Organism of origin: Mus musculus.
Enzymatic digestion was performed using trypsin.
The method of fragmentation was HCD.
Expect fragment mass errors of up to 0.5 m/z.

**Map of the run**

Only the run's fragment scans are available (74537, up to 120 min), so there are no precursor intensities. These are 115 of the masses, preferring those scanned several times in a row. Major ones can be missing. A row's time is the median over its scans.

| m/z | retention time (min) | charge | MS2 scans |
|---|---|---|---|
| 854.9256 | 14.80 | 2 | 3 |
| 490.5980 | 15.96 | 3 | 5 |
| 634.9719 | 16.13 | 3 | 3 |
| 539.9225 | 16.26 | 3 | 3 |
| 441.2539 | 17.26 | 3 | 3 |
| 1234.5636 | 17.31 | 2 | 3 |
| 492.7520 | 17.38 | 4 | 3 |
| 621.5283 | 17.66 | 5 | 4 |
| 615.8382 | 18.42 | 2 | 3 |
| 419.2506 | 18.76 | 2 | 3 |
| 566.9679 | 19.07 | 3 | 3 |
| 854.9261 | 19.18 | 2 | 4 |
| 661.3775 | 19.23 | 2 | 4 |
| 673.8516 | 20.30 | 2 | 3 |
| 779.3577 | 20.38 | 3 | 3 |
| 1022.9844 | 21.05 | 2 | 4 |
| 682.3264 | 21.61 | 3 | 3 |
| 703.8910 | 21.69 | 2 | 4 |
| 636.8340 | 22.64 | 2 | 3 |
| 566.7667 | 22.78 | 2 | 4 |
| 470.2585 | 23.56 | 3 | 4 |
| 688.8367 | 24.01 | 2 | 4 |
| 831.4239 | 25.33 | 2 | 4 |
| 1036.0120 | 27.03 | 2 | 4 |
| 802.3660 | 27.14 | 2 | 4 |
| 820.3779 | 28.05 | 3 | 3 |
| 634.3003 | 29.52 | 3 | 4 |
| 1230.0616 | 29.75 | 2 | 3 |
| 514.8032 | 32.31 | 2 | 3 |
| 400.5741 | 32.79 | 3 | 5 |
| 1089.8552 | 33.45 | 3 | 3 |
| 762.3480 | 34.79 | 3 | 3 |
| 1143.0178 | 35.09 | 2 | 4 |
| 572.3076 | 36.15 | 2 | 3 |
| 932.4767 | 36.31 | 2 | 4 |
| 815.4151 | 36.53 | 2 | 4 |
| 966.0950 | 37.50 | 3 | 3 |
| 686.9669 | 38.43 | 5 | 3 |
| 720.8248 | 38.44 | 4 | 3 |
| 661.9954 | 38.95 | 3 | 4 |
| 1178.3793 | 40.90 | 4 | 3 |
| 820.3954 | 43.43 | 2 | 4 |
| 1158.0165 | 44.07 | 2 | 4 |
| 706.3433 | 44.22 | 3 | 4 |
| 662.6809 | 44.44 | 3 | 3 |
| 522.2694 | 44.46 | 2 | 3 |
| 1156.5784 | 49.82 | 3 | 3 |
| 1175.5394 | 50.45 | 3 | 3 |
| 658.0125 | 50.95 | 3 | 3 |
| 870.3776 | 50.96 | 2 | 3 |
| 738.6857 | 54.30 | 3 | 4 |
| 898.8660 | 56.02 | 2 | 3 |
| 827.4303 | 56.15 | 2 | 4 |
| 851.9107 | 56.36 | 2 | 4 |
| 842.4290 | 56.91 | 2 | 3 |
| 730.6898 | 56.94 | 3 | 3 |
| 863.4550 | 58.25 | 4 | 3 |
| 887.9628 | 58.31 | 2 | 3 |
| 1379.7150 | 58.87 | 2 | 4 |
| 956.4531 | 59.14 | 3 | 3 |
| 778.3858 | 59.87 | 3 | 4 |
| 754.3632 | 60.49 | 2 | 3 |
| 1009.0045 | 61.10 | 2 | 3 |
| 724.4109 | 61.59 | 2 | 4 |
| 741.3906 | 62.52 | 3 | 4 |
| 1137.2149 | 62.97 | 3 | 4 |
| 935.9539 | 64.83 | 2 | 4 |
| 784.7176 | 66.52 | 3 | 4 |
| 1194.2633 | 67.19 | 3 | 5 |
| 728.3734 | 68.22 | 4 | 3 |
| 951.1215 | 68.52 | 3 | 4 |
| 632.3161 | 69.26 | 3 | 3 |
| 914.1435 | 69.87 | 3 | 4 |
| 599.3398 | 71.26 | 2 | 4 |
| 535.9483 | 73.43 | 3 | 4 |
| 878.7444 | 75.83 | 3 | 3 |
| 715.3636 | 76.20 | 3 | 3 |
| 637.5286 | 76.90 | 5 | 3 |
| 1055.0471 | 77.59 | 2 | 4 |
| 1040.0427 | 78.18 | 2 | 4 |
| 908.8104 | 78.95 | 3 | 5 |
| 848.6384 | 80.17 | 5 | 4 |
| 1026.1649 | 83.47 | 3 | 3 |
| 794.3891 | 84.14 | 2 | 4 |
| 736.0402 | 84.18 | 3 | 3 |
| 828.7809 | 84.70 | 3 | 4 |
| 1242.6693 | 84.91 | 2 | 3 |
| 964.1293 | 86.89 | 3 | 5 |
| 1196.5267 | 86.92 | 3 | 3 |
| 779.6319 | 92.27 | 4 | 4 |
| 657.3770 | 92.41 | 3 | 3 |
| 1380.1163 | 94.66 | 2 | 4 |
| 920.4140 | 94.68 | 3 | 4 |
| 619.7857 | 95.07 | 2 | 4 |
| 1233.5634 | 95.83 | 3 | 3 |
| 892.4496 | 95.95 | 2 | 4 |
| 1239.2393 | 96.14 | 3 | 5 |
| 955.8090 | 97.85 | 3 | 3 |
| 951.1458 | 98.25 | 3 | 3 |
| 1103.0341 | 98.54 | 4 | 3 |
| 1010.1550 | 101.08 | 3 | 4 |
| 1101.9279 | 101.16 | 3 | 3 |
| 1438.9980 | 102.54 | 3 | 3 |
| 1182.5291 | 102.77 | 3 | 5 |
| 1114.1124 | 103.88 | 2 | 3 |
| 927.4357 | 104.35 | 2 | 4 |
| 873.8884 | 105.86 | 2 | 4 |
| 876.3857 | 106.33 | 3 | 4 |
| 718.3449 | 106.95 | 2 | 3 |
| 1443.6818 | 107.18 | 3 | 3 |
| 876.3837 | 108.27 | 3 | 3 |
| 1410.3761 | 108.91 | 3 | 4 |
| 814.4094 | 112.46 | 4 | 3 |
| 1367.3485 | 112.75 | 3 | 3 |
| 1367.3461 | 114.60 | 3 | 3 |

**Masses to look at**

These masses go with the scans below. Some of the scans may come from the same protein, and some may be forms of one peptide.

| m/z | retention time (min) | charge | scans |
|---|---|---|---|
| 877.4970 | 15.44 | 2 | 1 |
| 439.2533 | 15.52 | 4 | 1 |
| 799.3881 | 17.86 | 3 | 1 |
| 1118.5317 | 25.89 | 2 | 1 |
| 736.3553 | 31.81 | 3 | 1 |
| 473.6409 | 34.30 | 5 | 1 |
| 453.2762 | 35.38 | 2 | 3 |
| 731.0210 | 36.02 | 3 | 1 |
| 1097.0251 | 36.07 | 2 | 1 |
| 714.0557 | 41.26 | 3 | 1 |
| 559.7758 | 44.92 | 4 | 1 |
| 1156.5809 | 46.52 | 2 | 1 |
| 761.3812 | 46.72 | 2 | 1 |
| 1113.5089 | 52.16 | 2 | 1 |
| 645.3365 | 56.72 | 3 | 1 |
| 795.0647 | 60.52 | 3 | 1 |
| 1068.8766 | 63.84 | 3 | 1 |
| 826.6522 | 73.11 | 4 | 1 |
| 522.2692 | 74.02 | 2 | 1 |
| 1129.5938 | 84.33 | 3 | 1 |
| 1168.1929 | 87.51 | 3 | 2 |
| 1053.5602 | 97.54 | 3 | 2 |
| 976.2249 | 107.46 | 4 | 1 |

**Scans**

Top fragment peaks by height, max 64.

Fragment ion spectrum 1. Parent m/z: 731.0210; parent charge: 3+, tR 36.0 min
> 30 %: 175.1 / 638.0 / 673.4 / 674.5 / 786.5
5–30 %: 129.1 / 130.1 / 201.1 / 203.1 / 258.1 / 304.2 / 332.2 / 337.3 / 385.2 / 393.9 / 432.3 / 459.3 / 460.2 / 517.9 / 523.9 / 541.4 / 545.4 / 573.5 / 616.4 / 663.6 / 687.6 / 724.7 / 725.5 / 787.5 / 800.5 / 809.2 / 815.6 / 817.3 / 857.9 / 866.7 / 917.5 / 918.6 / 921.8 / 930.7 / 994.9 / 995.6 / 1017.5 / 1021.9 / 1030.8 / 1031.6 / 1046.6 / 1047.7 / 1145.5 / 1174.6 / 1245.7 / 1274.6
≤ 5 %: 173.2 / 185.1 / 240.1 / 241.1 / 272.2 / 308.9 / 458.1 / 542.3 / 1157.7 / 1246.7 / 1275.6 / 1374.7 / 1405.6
Identified fragments: y6 673.4, y7 786.5, y1 175.1, y6 isotope 674.5, b11²⁺ 638.0, y8 917.5, y15²⁺ 866.7, b2 203.1, y18²⁺ 1030.8, y9 1046.6, y16²⁺ 930.7, y18³⁺ or y12²⁺ 687.6, y6²⁺ 337.3, y17²⁺ 994.9, y14²⁺ 809.2, y7²⁺ 393.9, y7 isotope 787.5, b3 332.2, y5 616.4, y4 545.4, b9 1017.5, b10²⁺ 573.5, y8 isotope 918.6, y3 432.3, y9 isotope 1047.7, y11 1245.7, b11 1274.6, b4 460.2, y10 1174.6, y9²⁺ 523.9, b10 1145.5, b7 817.3, y5²⁺ 308.9, y12 1374.7, y11 isotope 1246.7, y10-NH3 1157.7, b12 1405.6, b11 isotope 1275.6, b2-H2O 185.1
Best hit: MAEQDNKEAQEMIGALKER
Reliability: 99%
Protein: Cytospin-A (Specc1l, Q2KN98)

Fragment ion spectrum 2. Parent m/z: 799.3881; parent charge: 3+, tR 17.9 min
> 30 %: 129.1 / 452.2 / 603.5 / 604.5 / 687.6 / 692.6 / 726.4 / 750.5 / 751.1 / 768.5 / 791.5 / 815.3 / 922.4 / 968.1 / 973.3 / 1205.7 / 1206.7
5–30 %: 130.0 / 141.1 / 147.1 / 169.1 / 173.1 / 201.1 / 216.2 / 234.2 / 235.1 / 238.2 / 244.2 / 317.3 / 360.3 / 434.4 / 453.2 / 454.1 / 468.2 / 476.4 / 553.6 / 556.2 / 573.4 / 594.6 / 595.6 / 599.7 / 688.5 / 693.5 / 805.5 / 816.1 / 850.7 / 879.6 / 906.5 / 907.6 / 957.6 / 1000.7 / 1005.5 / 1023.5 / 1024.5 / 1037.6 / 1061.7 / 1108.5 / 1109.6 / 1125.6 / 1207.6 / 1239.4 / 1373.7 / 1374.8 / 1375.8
Identified fragments: y11²⁺ 603.5, y13²⁺ 687.6, b8 768.5, y11 1205.7, y16²⁺ 815.3, y11 isotope 1206.7, b4 452.2, y1-H2O 129.1, y20²⁺ 973.3, y6 692.6, y13 isotope 1374.8, y13 1373.7, y8 906.5, b11 1023.5, y8 isotope 907.6, b4 isotope 453.2, y17²⁺ 850.7, y7 805.5, y1 147.1, b11-H2O 1005.5, y9 1037.6, b23²⁺ or y23-H2O²⁺ 1125.6, y2 234.2, b2 216.2, y10 1108.5, b3 317.3
Best hit: KSTC[Dioxidation]SSAAPSAPAPAMTISENKSK
Reliability: 80%
Protein: Cytospin-A (Specc1l, Q2KN98), if the peptide is right

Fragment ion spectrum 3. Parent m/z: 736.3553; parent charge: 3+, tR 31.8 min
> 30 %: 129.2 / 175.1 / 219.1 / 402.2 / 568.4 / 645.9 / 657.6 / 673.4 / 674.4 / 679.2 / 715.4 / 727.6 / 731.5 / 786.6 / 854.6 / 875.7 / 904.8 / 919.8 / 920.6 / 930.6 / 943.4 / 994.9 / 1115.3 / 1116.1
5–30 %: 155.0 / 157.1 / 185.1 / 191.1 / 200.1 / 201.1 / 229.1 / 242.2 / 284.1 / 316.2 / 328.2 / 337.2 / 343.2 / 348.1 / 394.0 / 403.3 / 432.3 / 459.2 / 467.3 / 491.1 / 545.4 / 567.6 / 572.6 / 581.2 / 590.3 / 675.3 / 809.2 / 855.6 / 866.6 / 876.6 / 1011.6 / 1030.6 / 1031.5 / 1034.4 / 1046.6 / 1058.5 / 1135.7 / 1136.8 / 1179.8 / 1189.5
Relative to scan 1, the neutral mass is about 16.00 Da heavier. Shared peaks include scan 1's y7, y7²⁺, y9, y14²⁺, y15²⁺, y16²⁺, y17²⁺ and y18²⁺. Shifted by that mass, divided by the ion's charge: that scan's b2 to 219.1, b3 to 348.1, b10²⁺ to 581.2, b11²⁺ to 645.9.
Identified fragments: y6 673.4, y7 786.6, b11²⁺ 645.9, y6 isotope 674.4, y1 175.1, y17²⁺ 994.9, b2 219.1, y16²⁺ 930.6, y9 1046.6, y15²⁺ 866.6, y14²⁺ 809.2, y18²⁺ 1030.6, b2-H2O 201.1, b10²⁺ 581.2, a2 191.1, y4 545.4, y1-H2O 157.1, y3 432.3, y6²⁺ 337.2, b3 348.1, y7²⁺ 394.0
Best hit: M[Oxidation]AEQDNKEAQEMIGALKER
Reliability: 99%
Protein: Cytospin-A (Specc1l, Q2KN98)

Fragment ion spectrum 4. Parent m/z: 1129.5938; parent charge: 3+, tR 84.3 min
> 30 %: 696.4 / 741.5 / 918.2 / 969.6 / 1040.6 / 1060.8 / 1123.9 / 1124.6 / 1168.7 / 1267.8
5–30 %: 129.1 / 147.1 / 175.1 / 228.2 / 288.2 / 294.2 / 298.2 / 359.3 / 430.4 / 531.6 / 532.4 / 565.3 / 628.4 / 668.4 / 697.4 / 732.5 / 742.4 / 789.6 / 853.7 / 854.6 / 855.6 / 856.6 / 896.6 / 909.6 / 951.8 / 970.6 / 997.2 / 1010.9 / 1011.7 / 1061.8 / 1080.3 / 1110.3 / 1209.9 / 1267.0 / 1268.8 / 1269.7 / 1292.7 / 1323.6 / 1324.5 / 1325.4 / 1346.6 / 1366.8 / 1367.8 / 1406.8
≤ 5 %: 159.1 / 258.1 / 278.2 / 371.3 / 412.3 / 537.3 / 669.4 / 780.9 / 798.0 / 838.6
Identified fragments: precursor-H2O³⁺ 1123.9, y12 1267.8, b19²⁺ 1060.8, b17²⁺ 918.2, y7 741.5, y11 1168.7, y10 1040.6, b6 696.4, y9 969.6, b20²⁺ 1110.3, y12 isotope 1268.8, y8 854.6, b18²⁺ 1010.9, b16²⁺ 853.7, y13 1366.8, b6 isotope 697.4, y9 isotope 970.6, b12 1292.7, y7 isotope 742.4, y13 isotope 1367.8, y8 isotope 855.6, b5 565.3, b15²⁺ 789.6, b22²⁺ 1209.9, y1 175.1, a6 668.4, b14²⁺ 732.5, b2 294.2, y16-H2O²⁺ 896.6, y4 430.4, b13 1406.8, y2 288.2, a1 129.1, y3 359.3, imm W 159.1, y7²⁺ 371.3, y4-H2O 412.3
Best hit: RHSLAMPGETVLNGNQEWVVQADLPLTAAIR
Reliability: 99%
Protein: Kazrin (Kazn, Q69ZS8)

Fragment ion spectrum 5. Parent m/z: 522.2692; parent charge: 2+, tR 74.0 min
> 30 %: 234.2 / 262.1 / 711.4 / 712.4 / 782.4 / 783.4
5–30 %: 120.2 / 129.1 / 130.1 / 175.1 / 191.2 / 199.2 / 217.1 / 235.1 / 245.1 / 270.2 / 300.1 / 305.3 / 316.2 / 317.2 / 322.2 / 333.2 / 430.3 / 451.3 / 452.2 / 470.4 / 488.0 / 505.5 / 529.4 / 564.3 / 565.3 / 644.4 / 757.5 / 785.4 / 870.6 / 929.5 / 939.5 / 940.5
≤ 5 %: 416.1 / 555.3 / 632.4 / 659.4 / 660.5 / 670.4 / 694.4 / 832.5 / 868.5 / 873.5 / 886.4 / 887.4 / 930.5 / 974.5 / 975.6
Identified fragments: y6 782.4, a2 234.2, y5 711.4, y6 isotope 783.4, y5 isotope 712.4, b2 262.1, y2 322.2, y1 175.1, y4 564.3, b3 333.2, imm F 120.2, y3 451.3, y4 isotope 565.3, b2-NH3 245.1, b3-NH3 316.2, y7 929.5, y7 isotope 930.5
Best hit: NFAFLEFR
Reliability: 99%
Protein: Splicing factor U2AF 65 kDa subunit (U2af2, P26369)

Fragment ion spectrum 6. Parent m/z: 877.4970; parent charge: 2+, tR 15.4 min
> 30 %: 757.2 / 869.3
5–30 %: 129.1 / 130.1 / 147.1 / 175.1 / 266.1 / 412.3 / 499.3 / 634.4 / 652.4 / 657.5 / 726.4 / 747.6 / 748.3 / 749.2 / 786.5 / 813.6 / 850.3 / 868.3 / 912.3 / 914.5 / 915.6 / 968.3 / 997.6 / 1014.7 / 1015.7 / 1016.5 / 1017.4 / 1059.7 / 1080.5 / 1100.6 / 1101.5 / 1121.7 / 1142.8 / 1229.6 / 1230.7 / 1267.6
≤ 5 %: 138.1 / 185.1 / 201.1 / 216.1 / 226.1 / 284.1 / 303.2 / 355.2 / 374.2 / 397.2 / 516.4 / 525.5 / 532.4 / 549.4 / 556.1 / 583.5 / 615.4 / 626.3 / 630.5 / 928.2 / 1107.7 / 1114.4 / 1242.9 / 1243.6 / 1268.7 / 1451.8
Identified fragments: y15²⁺ 757.2, b9-H2O 850.3, y16²⁺ 813.6, y12 1229.6, y10 1014.7, y10 isotope 1015.7, y6 657.5, y1 175.1, b13 1267.6, b11-NH3 1080.5, y12 isotope 1230.7, y10-NH3 997.6, y11 1142.8, y12²⁺ 615.4, y2 303.2, b15 1451.8, b13 isotope 1268.7, y3 374.2
Best hit: KLPSVSQGANDVALAKR
Reliability: 99%
Protein: Cytospin-A (Specc1l, Q2KN98)

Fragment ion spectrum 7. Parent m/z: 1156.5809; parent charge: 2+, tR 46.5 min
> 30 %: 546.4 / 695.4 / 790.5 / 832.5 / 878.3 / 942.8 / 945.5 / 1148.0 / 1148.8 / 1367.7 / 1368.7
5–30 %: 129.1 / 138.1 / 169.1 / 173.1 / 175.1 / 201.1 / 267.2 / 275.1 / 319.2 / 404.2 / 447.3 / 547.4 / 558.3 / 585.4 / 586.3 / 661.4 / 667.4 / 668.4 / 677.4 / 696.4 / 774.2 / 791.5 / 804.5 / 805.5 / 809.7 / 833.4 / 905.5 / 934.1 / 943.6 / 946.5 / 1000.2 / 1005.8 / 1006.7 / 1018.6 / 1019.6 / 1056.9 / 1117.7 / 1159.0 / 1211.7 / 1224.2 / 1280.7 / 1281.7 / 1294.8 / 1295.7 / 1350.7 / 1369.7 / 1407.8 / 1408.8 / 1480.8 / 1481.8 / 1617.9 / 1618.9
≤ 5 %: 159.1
Identified fragments: precursor-H2O²⁺ 1148.0, b7 832.5, y15²⁺ 878.3, y12 1367.7, y12 isotope 1368.7, y16²⁺ 942.8, b8 945.5, y5 546.4, y7 790.5, b6 695.4, b8 isotope 946.5, y18²⁺ 1056.9, a6 667.4, y10 1117.7, y8 905.5, a7 804.5, y17²⁺ 1000.2, y14²⁺ 809.7, y9 1018.6, b7 isotope 833.4, y11 1280.7, y13 1480.8, y6 661.4, y13 isotope 1481.8, y3 319.2, y9 isotope 1019.6, y5 isotope 547.4, b6 isotope 696.4, y4 447.3, b11 1294.8, y7 isotope 791.5, y11 isotope 1281.7, b11 isotope 1295.7, y1 175.1, b5 558.3, y14 1617.9, b6-H2O 677.4, y14 isotope 1618.9, b2 201.1, y12-NH3 1350.7, b12 1407.8, a2 173.1
Best hit: SLLDEHHISYVIDEDVKSGR
Reliability: 99%
Protein: Cytospin-A (Specc1l, Q2KN98)

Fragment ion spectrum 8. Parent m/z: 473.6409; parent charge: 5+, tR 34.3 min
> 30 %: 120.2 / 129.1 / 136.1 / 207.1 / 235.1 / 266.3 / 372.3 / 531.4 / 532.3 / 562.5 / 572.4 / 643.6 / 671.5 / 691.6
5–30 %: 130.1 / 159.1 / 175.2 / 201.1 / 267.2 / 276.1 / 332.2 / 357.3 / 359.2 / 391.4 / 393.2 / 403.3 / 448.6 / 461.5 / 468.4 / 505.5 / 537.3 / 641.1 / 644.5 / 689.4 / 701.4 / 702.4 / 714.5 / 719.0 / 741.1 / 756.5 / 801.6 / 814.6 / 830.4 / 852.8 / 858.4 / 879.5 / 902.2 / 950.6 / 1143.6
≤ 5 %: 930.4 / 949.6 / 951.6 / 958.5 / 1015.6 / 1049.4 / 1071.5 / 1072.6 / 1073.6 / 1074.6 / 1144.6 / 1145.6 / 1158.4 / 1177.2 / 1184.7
Identified fragments: imm Y 136.1, y4 531.4, y1-H2O 129.1, y10²⁺ 572.4, y4 isotope 532.3, y12²⁺ 691.6, imm F 120.2, y4²⁺ 266.3, y11²⁺ 641.1, b5 537.3, y6 701.4, y12³⁺ 461.5, y13²⁺ or y19³⁺ 741.1, y7 830.4, y14²⁺ 814.6, y15²⁺ 858.4, y10 1143.6, y9 1072.6, y10 isotope 1144.6, y8 958.5, y9 isotope 1073.6
Best hit: GSYNDLSFVTHANKEGIPMRK
Reliability: 99%
Protein: Phosphatidylserine decarboxylase proenzyme, mitochondrial (Pisd, Q8BSF4)

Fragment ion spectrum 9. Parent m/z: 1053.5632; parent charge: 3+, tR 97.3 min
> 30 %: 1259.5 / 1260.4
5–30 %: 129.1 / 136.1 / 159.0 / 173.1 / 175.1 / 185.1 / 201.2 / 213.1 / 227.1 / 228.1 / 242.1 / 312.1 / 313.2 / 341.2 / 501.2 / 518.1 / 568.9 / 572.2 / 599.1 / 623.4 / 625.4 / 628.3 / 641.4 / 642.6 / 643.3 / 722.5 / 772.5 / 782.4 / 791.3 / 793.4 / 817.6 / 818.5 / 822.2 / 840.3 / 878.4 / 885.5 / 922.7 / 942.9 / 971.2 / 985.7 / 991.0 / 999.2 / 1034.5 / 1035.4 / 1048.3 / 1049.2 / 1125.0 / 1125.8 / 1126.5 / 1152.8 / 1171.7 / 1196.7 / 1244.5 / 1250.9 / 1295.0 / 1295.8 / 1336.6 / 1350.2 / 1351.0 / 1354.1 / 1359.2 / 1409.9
Identified fragments: y22²⁺ 1259.5, y23²⁺ 1295.0, y19²⁺ 1125.8, y1 175.1, y9 1171.7, y16²⁺ 971.2, b20-H2O²⁺ 985.7, b3 228.1, y25²⁺ 1409.9, y24²⁺ 1359.2, y6 782.4, b7-H2O 623.4, y22³⁺ 840.3, b7 641.4, b4 341.2
Best hit: LGGLTQAPGNPVLAVQINQ[Deamidated]DKNFAFLEFR
Reliability: 25%
Close rivals: LGGLTQAPGNPVLAVQIN[Deamidated]QDKNFAFLEFR, probability 25%; LGGLTQAPGNPVLAVQ[Deamidated]INQDKNFAFLEFR, probability 15%; LGGLTQAPGN[Deamidated]PVLAVQINQDKNFAFLEFR, probability 10%
Protein: Splicing factor U2AF 65 kDa subunit (U2af2, P26369), if the peptide is right

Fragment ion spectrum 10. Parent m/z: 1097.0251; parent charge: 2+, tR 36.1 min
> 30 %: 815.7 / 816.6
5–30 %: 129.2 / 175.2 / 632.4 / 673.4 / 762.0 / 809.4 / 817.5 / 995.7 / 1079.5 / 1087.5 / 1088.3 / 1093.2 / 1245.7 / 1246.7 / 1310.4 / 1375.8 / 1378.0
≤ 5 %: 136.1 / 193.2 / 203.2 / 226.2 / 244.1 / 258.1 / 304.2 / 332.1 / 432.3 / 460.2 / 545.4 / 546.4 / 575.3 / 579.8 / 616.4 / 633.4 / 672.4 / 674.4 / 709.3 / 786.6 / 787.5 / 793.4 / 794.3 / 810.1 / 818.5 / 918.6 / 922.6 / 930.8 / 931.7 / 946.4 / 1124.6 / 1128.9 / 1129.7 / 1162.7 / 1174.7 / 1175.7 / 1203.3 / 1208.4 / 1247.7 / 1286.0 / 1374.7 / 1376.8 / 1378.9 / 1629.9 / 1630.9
Identified fragments: b15-H2O²⁺ 815.7, precursor-NH3²⁺ 1088.3, y1 or a2 175.2, y6 673.4, y11 1246.7, y12 1375.8, y17²⁺ 995.7, y10 1175.7, y7 786.6, a8 918.6, y12 isotope 1376.8, b8 946.4, y4 545.4, b5 575.3, y7 isotope 787.5, y5 616.4, b2 203.2, b4 460.2
Best hit: MAEQDNKEAQ[Deamidated]EMIGALKER picked at isotope +1
Reliability: 70%
Close rivals: MAEQDN[Deamidated]KEAQEMIGALKER picked at isotope +1, probability 15%; MAEQDNKEAQEMIGALKER picked at isotope +2, probability 5%
Protein: Cytospin-A (Specc1l, Q2KN98)

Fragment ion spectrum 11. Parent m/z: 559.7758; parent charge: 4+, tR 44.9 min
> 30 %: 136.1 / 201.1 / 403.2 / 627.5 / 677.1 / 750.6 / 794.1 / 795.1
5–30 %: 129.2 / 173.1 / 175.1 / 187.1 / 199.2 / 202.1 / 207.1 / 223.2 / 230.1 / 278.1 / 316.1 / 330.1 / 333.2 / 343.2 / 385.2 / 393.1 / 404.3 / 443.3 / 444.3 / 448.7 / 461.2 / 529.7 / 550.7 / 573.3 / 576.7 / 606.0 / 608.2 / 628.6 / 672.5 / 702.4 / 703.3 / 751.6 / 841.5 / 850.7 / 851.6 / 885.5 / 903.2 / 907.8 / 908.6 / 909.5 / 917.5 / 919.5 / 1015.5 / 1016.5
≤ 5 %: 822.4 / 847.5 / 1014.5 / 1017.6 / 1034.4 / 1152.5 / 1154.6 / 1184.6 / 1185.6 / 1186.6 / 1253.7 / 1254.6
Relative to scan 8, this peptide measures about 128.09 Da lighter. Moved by the same mass, divided by the ion's charge: scan 8's y4 to 403.2 (y3 here), y6 to 573.3 (y5 here), y7 to 702.4 (y6 here), y10 to 1015.5 (y9 here), y11²⁺ to 576.7 (y10²⁺ here).
Identified fragments: imm Y 136.1, y14²⁺ 794.1, y11²⁺ 627.5, y3 403.2, y12²⁺ 677.1, y13²⁺ 750.6, y15²⁺ 850.7, y5 573.3, y14³⁺ 529.7, y10²⁺ 576.7, y6 702.4, y1 175.1, b17²⁺ 917.5, y3-H2O or y10³⁺ 385.2, y9 1015.5, y3 isotope 404.3, y9 isotope 1016.5, y15-H2O²⁺ 841.5, y11 1253.7, y10 1152.5, y11 isotope 1254.6
Best hit: GSYNDLSFVTHANKEGIPMR
Reliability: 99%
Protein: Phosphatidylserine decarboxylase proenzyme, mitochondrial (Pisd, Q8BSF4)

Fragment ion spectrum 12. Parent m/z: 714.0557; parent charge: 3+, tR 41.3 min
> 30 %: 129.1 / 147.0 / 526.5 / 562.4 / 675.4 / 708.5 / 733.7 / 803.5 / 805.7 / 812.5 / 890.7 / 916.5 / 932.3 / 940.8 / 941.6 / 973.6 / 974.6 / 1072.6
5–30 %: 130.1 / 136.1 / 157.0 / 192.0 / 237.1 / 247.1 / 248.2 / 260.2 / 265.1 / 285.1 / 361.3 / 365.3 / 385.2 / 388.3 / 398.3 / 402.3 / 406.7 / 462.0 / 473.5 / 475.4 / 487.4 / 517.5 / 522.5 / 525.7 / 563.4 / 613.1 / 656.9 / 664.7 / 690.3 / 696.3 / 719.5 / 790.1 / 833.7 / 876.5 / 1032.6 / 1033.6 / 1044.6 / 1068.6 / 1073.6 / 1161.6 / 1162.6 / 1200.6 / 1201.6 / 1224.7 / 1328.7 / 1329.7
Identified fragments: b8 973.6, y7 812.5, b16²⁺ or y8 940.8, y16²⁺ or b16-H2O²⁺ 932.3, y1 147.0, b9 1072.6, b15²⁺ 890.7, b7 916.5, b12²⁺ 733.7, y5 562.4, y6 675.4, b6 803.5, y1-H2O 129.1, b8 isotope 974.6, y14²⁺ or b13²⁺ 790.1, b5 690.3, b10 1200.6, y11²⁺ 613.1, b9 isotope 1073.6, y7²⁺ 406.7, b11 1328.7, y9 1068.6, b14²⁺ 833.7, b11 isotope 1329.7, b10 isotope 1201.6, b8²⁺ 487.4, y2 260.2, y11 1224.7, y4 475.4, y5 isotope 563.4, b6²⁺ 402.3, y3 361.3
Best hit: FEREQLLGVQQHLSNTLK
Reliability: 99%
Protein: Cytospin-A (Specc1l, Q2KN98)

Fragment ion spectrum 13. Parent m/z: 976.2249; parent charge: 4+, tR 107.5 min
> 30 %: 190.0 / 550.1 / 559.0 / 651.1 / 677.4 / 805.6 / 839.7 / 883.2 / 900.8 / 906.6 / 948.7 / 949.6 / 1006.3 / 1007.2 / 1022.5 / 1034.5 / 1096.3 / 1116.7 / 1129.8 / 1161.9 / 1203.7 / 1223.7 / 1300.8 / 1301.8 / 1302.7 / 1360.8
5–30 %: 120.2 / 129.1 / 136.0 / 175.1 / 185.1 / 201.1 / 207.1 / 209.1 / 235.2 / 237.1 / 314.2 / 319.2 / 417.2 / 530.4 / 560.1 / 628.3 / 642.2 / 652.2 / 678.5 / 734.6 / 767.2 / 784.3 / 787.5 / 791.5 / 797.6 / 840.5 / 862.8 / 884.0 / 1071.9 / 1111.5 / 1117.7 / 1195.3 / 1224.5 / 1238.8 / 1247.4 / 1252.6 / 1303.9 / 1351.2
Identified fragments: nothing assigned
Best hit: unassigned

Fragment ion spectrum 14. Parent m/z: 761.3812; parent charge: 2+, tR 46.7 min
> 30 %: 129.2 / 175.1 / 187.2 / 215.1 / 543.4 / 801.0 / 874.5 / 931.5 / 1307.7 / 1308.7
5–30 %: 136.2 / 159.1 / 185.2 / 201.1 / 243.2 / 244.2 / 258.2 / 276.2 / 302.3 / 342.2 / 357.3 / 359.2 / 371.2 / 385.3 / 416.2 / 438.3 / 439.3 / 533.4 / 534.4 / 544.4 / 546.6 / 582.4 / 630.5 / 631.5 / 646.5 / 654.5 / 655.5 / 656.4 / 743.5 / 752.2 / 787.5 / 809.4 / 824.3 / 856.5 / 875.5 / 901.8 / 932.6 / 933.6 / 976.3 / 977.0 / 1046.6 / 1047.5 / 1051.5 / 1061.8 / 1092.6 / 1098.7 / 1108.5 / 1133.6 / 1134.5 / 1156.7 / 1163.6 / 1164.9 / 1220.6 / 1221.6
Identified fragments: a2 187.2, y13 1307.7, y9 931.5, y8 874.5, y5 543.4, y13 isotope 1308.7, b2 215.1, y1 175.1, y9 isotope 932.6, y6 630.5, y10 1046.6, y8 isotope 875.5, y11 1133.6, y10 isotope 1047.5, y12 1220.6, y3-NH3 342.2, y11 isotope 1134.5, b3 302.3, y6 isotope 631.5, b4-H2O 371.2, y3 359.2, y12 isotope 1221.6, y5 isotope 544.4, y13²⁺ 654.5, b12 1163.6
Best hit: TISSSDGPFSPSALR
Reliability: 99%
Protein: ATR-interacting protein (Atrip, Q8BMG1)

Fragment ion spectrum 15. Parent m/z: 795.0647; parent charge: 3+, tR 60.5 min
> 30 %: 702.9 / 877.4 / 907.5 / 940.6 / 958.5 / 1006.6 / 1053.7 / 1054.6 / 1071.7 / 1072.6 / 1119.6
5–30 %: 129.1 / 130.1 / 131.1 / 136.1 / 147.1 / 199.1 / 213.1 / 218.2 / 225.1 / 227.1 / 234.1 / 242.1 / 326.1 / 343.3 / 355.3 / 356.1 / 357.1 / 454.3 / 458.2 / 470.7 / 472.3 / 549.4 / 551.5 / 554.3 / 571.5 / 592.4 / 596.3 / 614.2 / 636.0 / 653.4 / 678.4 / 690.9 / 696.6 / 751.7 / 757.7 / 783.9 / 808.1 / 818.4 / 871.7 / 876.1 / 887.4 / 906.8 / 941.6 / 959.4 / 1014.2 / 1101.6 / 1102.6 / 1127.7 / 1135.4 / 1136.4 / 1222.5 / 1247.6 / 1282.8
Identified fragments: y18²⁺ 1071.7, y15²⁺ 906.8, y12²⁺ or y19³⁺ 757.7, b2 242.1, y1-H2O 129.1, y17²⁺ 1014.2, y14²⁺ 871.7, y2 218.2, y1 147.1, b5 or y9²⁺ 571.5, imm Y 136.1, b3 357.1, y10²⁺ 636.0, b4 458.2, b2-NH3 225.1, b5-NH3 554.3, y19²⁺ 1135.4
Best hit: LQDTIAKVEDEYRAFQEEAK
Reliability: 99%
Protein: Cytospin-A (Specc1l, Q2KN98)

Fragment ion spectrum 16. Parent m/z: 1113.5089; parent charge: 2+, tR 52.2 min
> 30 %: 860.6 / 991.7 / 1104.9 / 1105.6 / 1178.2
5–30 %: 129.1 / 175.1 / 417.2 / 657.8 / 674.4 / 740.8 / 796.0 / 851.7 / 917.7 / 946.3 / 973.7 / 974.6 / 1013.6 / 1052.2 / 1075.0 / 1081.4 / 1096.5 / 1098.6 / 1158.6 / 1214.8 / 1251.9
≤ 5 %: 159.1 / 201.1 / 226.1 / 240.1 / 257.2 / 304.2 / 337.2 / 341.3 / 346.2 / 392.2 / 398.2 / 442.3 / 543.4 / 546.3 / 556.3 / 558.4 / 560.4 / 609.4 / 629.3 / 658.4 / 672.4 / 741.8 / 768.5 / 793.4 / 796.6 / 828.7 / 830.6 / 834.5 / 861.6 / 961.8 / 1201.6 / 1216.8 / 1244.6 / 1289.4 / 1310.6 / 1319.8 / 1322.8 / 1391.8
Identified fragments: precursor-H2O²⁺ 1104.9, y15²⁺ 991.7, y13²⁺ 860.6, y1 175.1, y10²⁺ 657.8, y12²⁺ 796.0, y13-H2O²⁺ 851.7, y5 674.4, y7 or y14²⁺ 917.7, y8-NH3 1013.6, y9 1158.6, y4 560.4, y2 304.2, b3 392.2, y4-NH3 543.4
Best hit: [Acetyl]-SDFDEFERQLNENKQER
Reliability: 99%
Protein: Splicing factor U2AF 65 kDa subunit (U2af2, P26369)

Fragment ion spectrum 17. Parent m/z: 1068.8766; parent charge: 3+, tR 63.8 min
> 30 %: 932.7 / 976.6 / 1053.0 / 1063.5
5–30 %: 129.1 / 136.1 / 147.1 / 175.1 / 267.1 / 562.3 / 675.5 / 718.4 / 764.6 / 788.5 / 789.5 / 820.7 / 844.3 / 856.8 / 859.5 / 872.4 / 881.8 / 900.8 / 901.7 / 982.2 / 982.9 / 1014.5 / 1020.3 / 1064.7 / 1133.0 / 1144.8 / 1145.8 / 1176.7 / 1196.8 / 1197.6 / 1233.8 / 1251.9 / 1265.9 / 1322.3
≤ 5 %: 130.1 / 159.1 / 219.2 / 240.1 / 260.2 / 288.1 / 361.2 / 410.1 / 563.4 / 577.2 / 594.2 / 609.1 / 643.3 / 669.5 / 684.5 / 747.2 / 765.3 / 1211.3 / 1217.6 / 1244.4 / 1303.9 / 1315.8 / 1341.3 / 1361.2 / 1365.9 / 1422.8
Identified fragments: b25-H2O³⁺ 976.6, y24³⁺ 932.7, b25³⁺ or b16-NH3²⁺ 982.9, b26³⁺ 1020.3, b20²⁺ 1196.8, b16-H2O²⁺ 982.2, b22²⁺ 1322.3, b21²⁺ 1265.9, b19²⁺ 1133.0, b22³⁺ 881.8, b21³⁺ 844.3, y5 562.3, y1-H2O 129.1, y1 147.1, y6 675.5, a2 267.1, b23²⁺ 1365.9, b24²⁺ 1422.8, y12²⁺ 669.5, b3 410.1, y5 isotope 563.4, y2 260.2, y3 361.2, b5 594.2
Best hit: YMDLAENARFEREQ[Deamidated]LLGVQQHLSNTLK
Reliability: 40%
Close rivals: YMDLAENARFEREQLLGVQ[Deamidated]QHLSNTLK, probability 20%; YMDLAEN[Deamidated]ARFEREQLLGVQQHLSNTLK, probability 10%; YMDLAENARFEREQLLGVQQ[Deamidated]HLSNTLK, probability 5%
Protein: Cytospin-A (Specc1l, Q2KN98), if the peptide is right

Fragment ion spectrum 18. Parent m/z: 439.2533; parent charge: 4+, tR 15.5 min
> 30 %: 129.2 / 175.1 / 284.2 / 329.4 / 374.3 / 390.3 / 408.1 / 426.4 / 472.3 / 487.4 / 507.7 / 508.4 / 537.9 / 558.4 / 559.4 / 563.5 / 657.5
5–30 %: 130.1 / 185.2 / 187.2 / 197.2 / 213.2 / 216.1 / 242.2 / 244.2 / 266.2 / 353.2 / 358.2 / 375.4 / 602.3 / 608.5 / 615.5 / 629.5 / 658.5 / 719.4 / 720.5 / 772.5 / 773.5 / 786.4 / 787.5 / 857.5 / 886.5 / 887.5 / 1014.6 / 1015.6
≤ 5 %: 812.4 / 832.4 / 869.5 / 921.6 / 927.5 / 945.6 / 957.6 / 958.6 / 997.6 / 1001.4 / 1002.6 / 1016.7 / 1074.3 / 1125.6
The same neutral mass as scan 6, in a different charge state and at about the same time. The peaks in common include scan 6's y1, y3, y6, y10 and y12²⁺.
Identified fragments: y5 558.4, y4 487.4, y6 657.5, y1 175.1, y10²⁺ 507.7, y5 isotope 559.4, b4 426.4, y3 374.3, y6²⁺ 329.4, b8-H2O²⁺ 390.3, y6 isotope 658.5, y7 772.5, b2 242.2, y4²⁺ 244.2, y8 886.5, y12²⁺ 615.5, y10 1014.6, y7 isotope 773.5, y8 isotope 887.5, y10 isotope 1015.6, y8-NH3 869.5, y9 957.6, y10-NH3 997.6
Best hit: KLPSVSQGANDVALAKR
Reliability: 99%
Protein: Cytospin-A (Specc1l, Q2KN98)

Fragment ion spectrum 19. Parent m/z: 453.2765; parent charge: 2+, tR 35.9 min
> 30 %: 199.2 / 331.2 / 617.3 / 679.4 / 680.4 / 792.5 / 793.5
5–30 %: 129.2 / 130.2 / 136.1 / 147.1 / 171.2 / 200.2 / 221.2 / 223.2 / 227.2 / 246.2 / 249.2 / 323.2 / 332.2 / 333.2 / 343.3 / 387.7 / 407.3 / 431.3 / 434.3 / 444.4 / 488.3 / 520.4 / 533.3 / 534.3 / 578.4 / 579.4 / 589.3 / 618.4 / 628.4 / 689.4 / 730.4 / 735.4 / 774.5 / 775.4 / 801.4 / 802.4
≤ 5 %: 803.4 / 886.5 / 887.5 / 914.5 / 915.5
Identified fragments: y6 679.4, a2 199.2, y7 792.5, y6-H2O²⁺ 331.2, y6 isotope 680.4, y7 isotope 793.5, y4 431.3, b2 227.2, y5 578.4, y1 147.1, precursor-H2O²⁺ 444.4, y1-H2O 129.2, y7-H2O 774.5, y2 246.2, y5 isotope 579.4
Best hit: ILTFGQVK
Reliability: 90%
Protein: Phosphatidylserine decarboxylase proenzyme, mitochondrial (Pisd, Q8BSF4)

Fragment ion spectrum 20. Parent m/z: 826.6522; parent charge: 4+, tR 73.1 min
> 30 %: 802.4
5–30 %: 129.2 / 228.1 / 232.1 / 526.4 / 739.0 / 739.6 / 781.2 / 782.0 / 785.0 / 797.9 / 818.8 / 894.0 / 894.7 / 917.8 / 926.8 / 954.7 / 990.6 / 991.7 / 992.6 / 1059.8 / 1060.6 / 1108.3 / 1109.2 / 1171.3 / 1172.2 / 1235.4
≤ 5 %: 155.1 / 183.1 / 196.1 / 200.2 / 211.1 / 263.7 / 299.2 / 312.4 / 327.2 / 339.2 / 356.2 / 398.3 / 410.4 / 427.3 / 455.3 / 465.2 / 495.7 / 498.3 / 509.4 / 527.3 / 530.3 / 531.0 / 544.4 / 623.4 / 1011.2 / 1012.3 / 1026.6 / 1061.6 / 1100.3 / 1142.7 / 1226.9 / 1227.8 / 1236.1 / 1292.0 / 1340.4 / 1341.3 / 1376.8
Identified fragments: precursor-H3PO4⁴⁺ 802.4, y18²⁺ 1059.8, y19³⁺ 739.0, y2 232.1, y19²⁺ 1108.3, y25-H3PO4³⁺ 917.8, y24³⁺ 926.8, b5 526.4, y16²⁺ or b18-H3PO4²⁺ 954.7, y21-H3PO4³⁺ or b22-H3PO4³⁺ 781.2, b10-H3PO4 990.6, y13²⁺ 785.0, b2 228.1, y22-H3PO4²⁺ 1235.4, b4 455.3, b3-NH3 339.2, b5 isotope 527.3, b3 356.2, a4 427.3, a5 498.3, y20-H3PO4²⁺ 1142.7
Best hit: KVQVAPLQGS[Phospho]PPLSHDDRGFEVIEEFDGR picked at isotope +1
Reliability: 90%
Protein: Tight junction protein 2 (Tjp2, Q9Z0U1)

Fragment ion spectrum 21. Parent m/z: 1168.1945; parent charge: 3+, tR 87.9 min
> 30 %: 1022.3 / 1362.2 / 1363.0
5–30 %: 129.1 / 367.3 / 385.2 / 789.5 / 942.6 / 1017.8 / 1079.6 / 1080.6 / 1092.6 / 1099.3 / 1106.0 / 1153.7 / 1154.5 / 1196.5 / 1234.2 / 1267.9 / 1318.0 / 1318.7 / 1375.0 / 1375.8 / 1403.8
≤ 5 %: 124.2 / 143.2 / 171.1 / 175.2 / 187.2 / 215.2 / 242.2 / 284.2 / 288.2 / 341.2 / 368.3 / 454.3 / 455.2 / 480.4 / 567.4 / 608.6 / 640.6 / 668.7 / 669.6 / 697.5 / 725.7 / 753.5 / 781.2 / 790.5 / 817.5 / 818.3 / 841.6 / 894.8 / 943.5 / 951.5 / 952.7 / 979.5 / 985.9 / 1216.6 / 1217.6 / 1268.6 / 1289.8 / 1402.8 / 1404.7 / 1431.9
Identified fragments: nothing assigned
Best hit: no reliable match

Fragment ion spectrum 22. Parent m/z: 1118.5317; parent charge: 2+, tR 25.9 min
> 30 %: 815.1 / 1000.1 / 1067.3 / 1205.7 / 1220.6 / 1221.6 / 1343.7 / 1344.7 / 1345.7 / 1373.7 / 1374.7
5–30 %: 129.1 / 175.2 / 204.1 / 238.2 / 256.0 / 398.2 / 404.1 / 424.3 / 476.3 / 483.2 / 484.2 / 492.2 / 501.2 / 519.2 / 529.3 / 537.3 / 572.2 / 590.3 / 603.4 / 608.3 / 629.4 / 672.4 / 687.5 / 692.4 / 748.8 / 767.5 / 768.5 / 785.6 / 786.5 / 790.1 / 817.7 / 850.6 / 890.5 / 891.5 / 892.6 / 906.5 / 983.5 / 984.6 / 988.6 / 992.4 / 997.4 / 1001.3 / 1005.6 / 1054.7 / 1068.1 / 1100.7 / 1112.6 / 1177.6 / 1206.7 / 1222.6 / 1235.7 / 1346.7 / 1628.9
Identified fragments: y13 1373.7, y16²⁺ 815.1, y11 1205.7, y13 isotope 1374.7, y17²⁺ 850.6, b7-H2O 590.3, y6 692.4, b7 608.3, y16 1628.9, b6-H2O 519.2, y11 isotope 1206.7, y8 906.5, y1-H2O 129.1, b6 537.3, y13²⁺ 687.5, y4 476.3, y11²⁺ 603.4
Best hit: STCSSAAPSAPAPAMTISENKSK
Reliability: 90%
Protein: Cytospin-A (Specc1l, Q2KN98)

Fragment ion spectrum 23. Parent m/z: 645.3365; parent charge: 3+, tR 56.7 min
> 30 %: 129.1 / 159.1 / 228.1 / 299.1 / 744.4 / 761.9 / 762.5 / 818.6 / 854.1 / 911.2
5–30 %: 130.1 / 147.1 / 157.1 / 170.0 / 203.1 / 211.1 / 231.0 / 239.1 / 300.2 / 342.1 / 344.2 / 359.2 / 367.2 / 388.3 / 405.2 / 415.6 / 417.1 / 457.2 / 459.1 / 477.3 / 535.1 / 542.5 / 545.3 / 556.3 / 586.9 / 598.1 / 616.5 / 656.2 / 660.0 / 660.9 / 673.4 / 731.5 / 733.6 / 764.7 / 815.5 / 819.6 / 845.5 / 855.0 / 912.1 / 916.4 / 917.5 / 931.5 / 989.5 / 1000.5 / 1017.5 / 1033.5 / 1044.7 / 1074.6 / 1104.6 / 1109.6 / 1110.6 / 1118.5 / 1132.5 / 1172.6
Identified fragments: y13²⁺ 761.9, y15²⁺ 854.1, y14²⁺ 818.6, b2 228.1, y16²⁺ 911.2, b3 299.1, y1-H2O 129.1, y12²⁺ 733.6, y11²⁺ 660.0, y1 147.1, b2-NH3 211.1, y4 477.3, y4²⁺ 239.1, y10²⁺ or b6 616.5, y8 989.5, y9 1118.5, y4-H2O 459.1
Best hit: LNALGFSLEQRLDNSEK
Reliability: 99%
Protein: Cytospin-A (Specc1l, Q2KN98)

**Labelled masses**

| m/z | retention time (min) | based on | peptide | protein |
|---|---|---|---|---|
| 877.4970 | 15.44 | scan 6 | KLPSVSQGANDVALAKR | Specc1l |
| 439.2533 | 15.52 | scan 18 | KLPSVSQGANDVALAKR | Specc1l |
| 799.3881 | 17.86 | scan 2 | KSTC[Dioxidation]SSAAPSAPAPAMTISENKSK (uncertain) | Specc1l, if the peptide is right |
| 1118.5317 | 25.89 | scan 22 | STCSSAAPSAPAPAMTISENKSK | Specc1l |
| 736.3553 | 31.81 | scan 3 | M[Oxidation]AEQDNKEAQEMIGALKER | Specc1l |
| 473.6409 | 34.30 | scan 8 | GSYNDLSFVTHANKEGIPMRK | Pisd |
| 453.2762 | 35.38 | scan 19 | ILTFGQVK | Pisd |
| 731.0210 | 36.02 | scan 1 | MAEQDNKEAQEMIGALKER | Specc1l |
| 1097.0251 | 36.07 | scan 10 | MAEQDNKEAQ[Deamidated]EMIGALKER picked at isotope +1 (uncertain) | Specc1l |
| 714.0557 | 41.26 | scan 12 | FEREQLLGVQQHLSNTLK | Specc1l |
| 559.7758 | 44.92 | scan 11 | GSYNDLSFVTHANKEGIPMR | Pisd |
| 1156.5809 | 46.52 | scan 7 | SLLDEHHISYVIDEDVKSGR | Specc1l |
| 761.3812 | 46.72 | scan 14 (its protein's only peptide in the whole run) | TISSSDGPFSPSALR | Atrip (rests on one peptide) |
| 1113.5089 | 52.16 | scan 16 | [Acetyl]-SDFDEFERQLNENKQER | U2af2 |
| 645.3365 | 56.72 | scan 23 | LNALGFSLEQRLDNSEK | Specc1l |
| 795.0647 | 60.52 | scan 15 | LQDTIAKVEDEYRAFQEEAK | Specc1l |
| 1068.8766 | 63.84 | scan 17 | YMDLAENARFEREQ[Deamidated]LLGVQQHLSNTLK (only a guess) | Specc1l, if the peptide is right |
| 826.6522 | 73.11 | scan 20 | KVQVAPLQGS[Phospho]PPLSHDDRGFEVIEEFDGR picked at isotope +1 | Tjp2 |
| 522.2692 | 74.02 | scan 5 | NFAFLEFR | U2af2 |
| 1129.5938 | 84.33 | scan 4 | RHSLAMPGETVLNGNQEWVVQADLPLTAAIR | Kazn |
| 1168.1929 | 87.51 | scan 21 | unlabelled | - |
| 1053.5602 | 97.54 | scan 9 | LGGLTQAPGNPVLAVQINQ[Deamidated]DKNFAFLEFR (only a guess) | U2af2, if the peptide is right |
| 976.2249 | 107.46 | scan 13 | unlabelled | - |

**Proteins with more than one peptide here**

- Scans 1, 3, 6, 7, 10, 12, 15, 18, 22 and 23: 7 peptides of Cytospin-A (Specc1l, Q2KN98). These scans cover residues 77-99, 137-153, 272-288, 469-488, 505-541 and 641-660 of its 1118 residues. Scans 2 and 17 may belong here too.
- Scans 5 and 16: 2 peptides of Splicing factor U2AF 65 kDa subunit (U2af2, P26369). These scans cover residues 2-18 and 196-203 of its 475 residues. Scan 9 may belong here too.
- Scans 8, 11 and 19: 3 peptides of Phosphatidylserine decarboxylase proenzyme, mitochondrial (Pisd, Q8BSF4). These scans cover residues 191-198 and 344-364 of its 406 residues.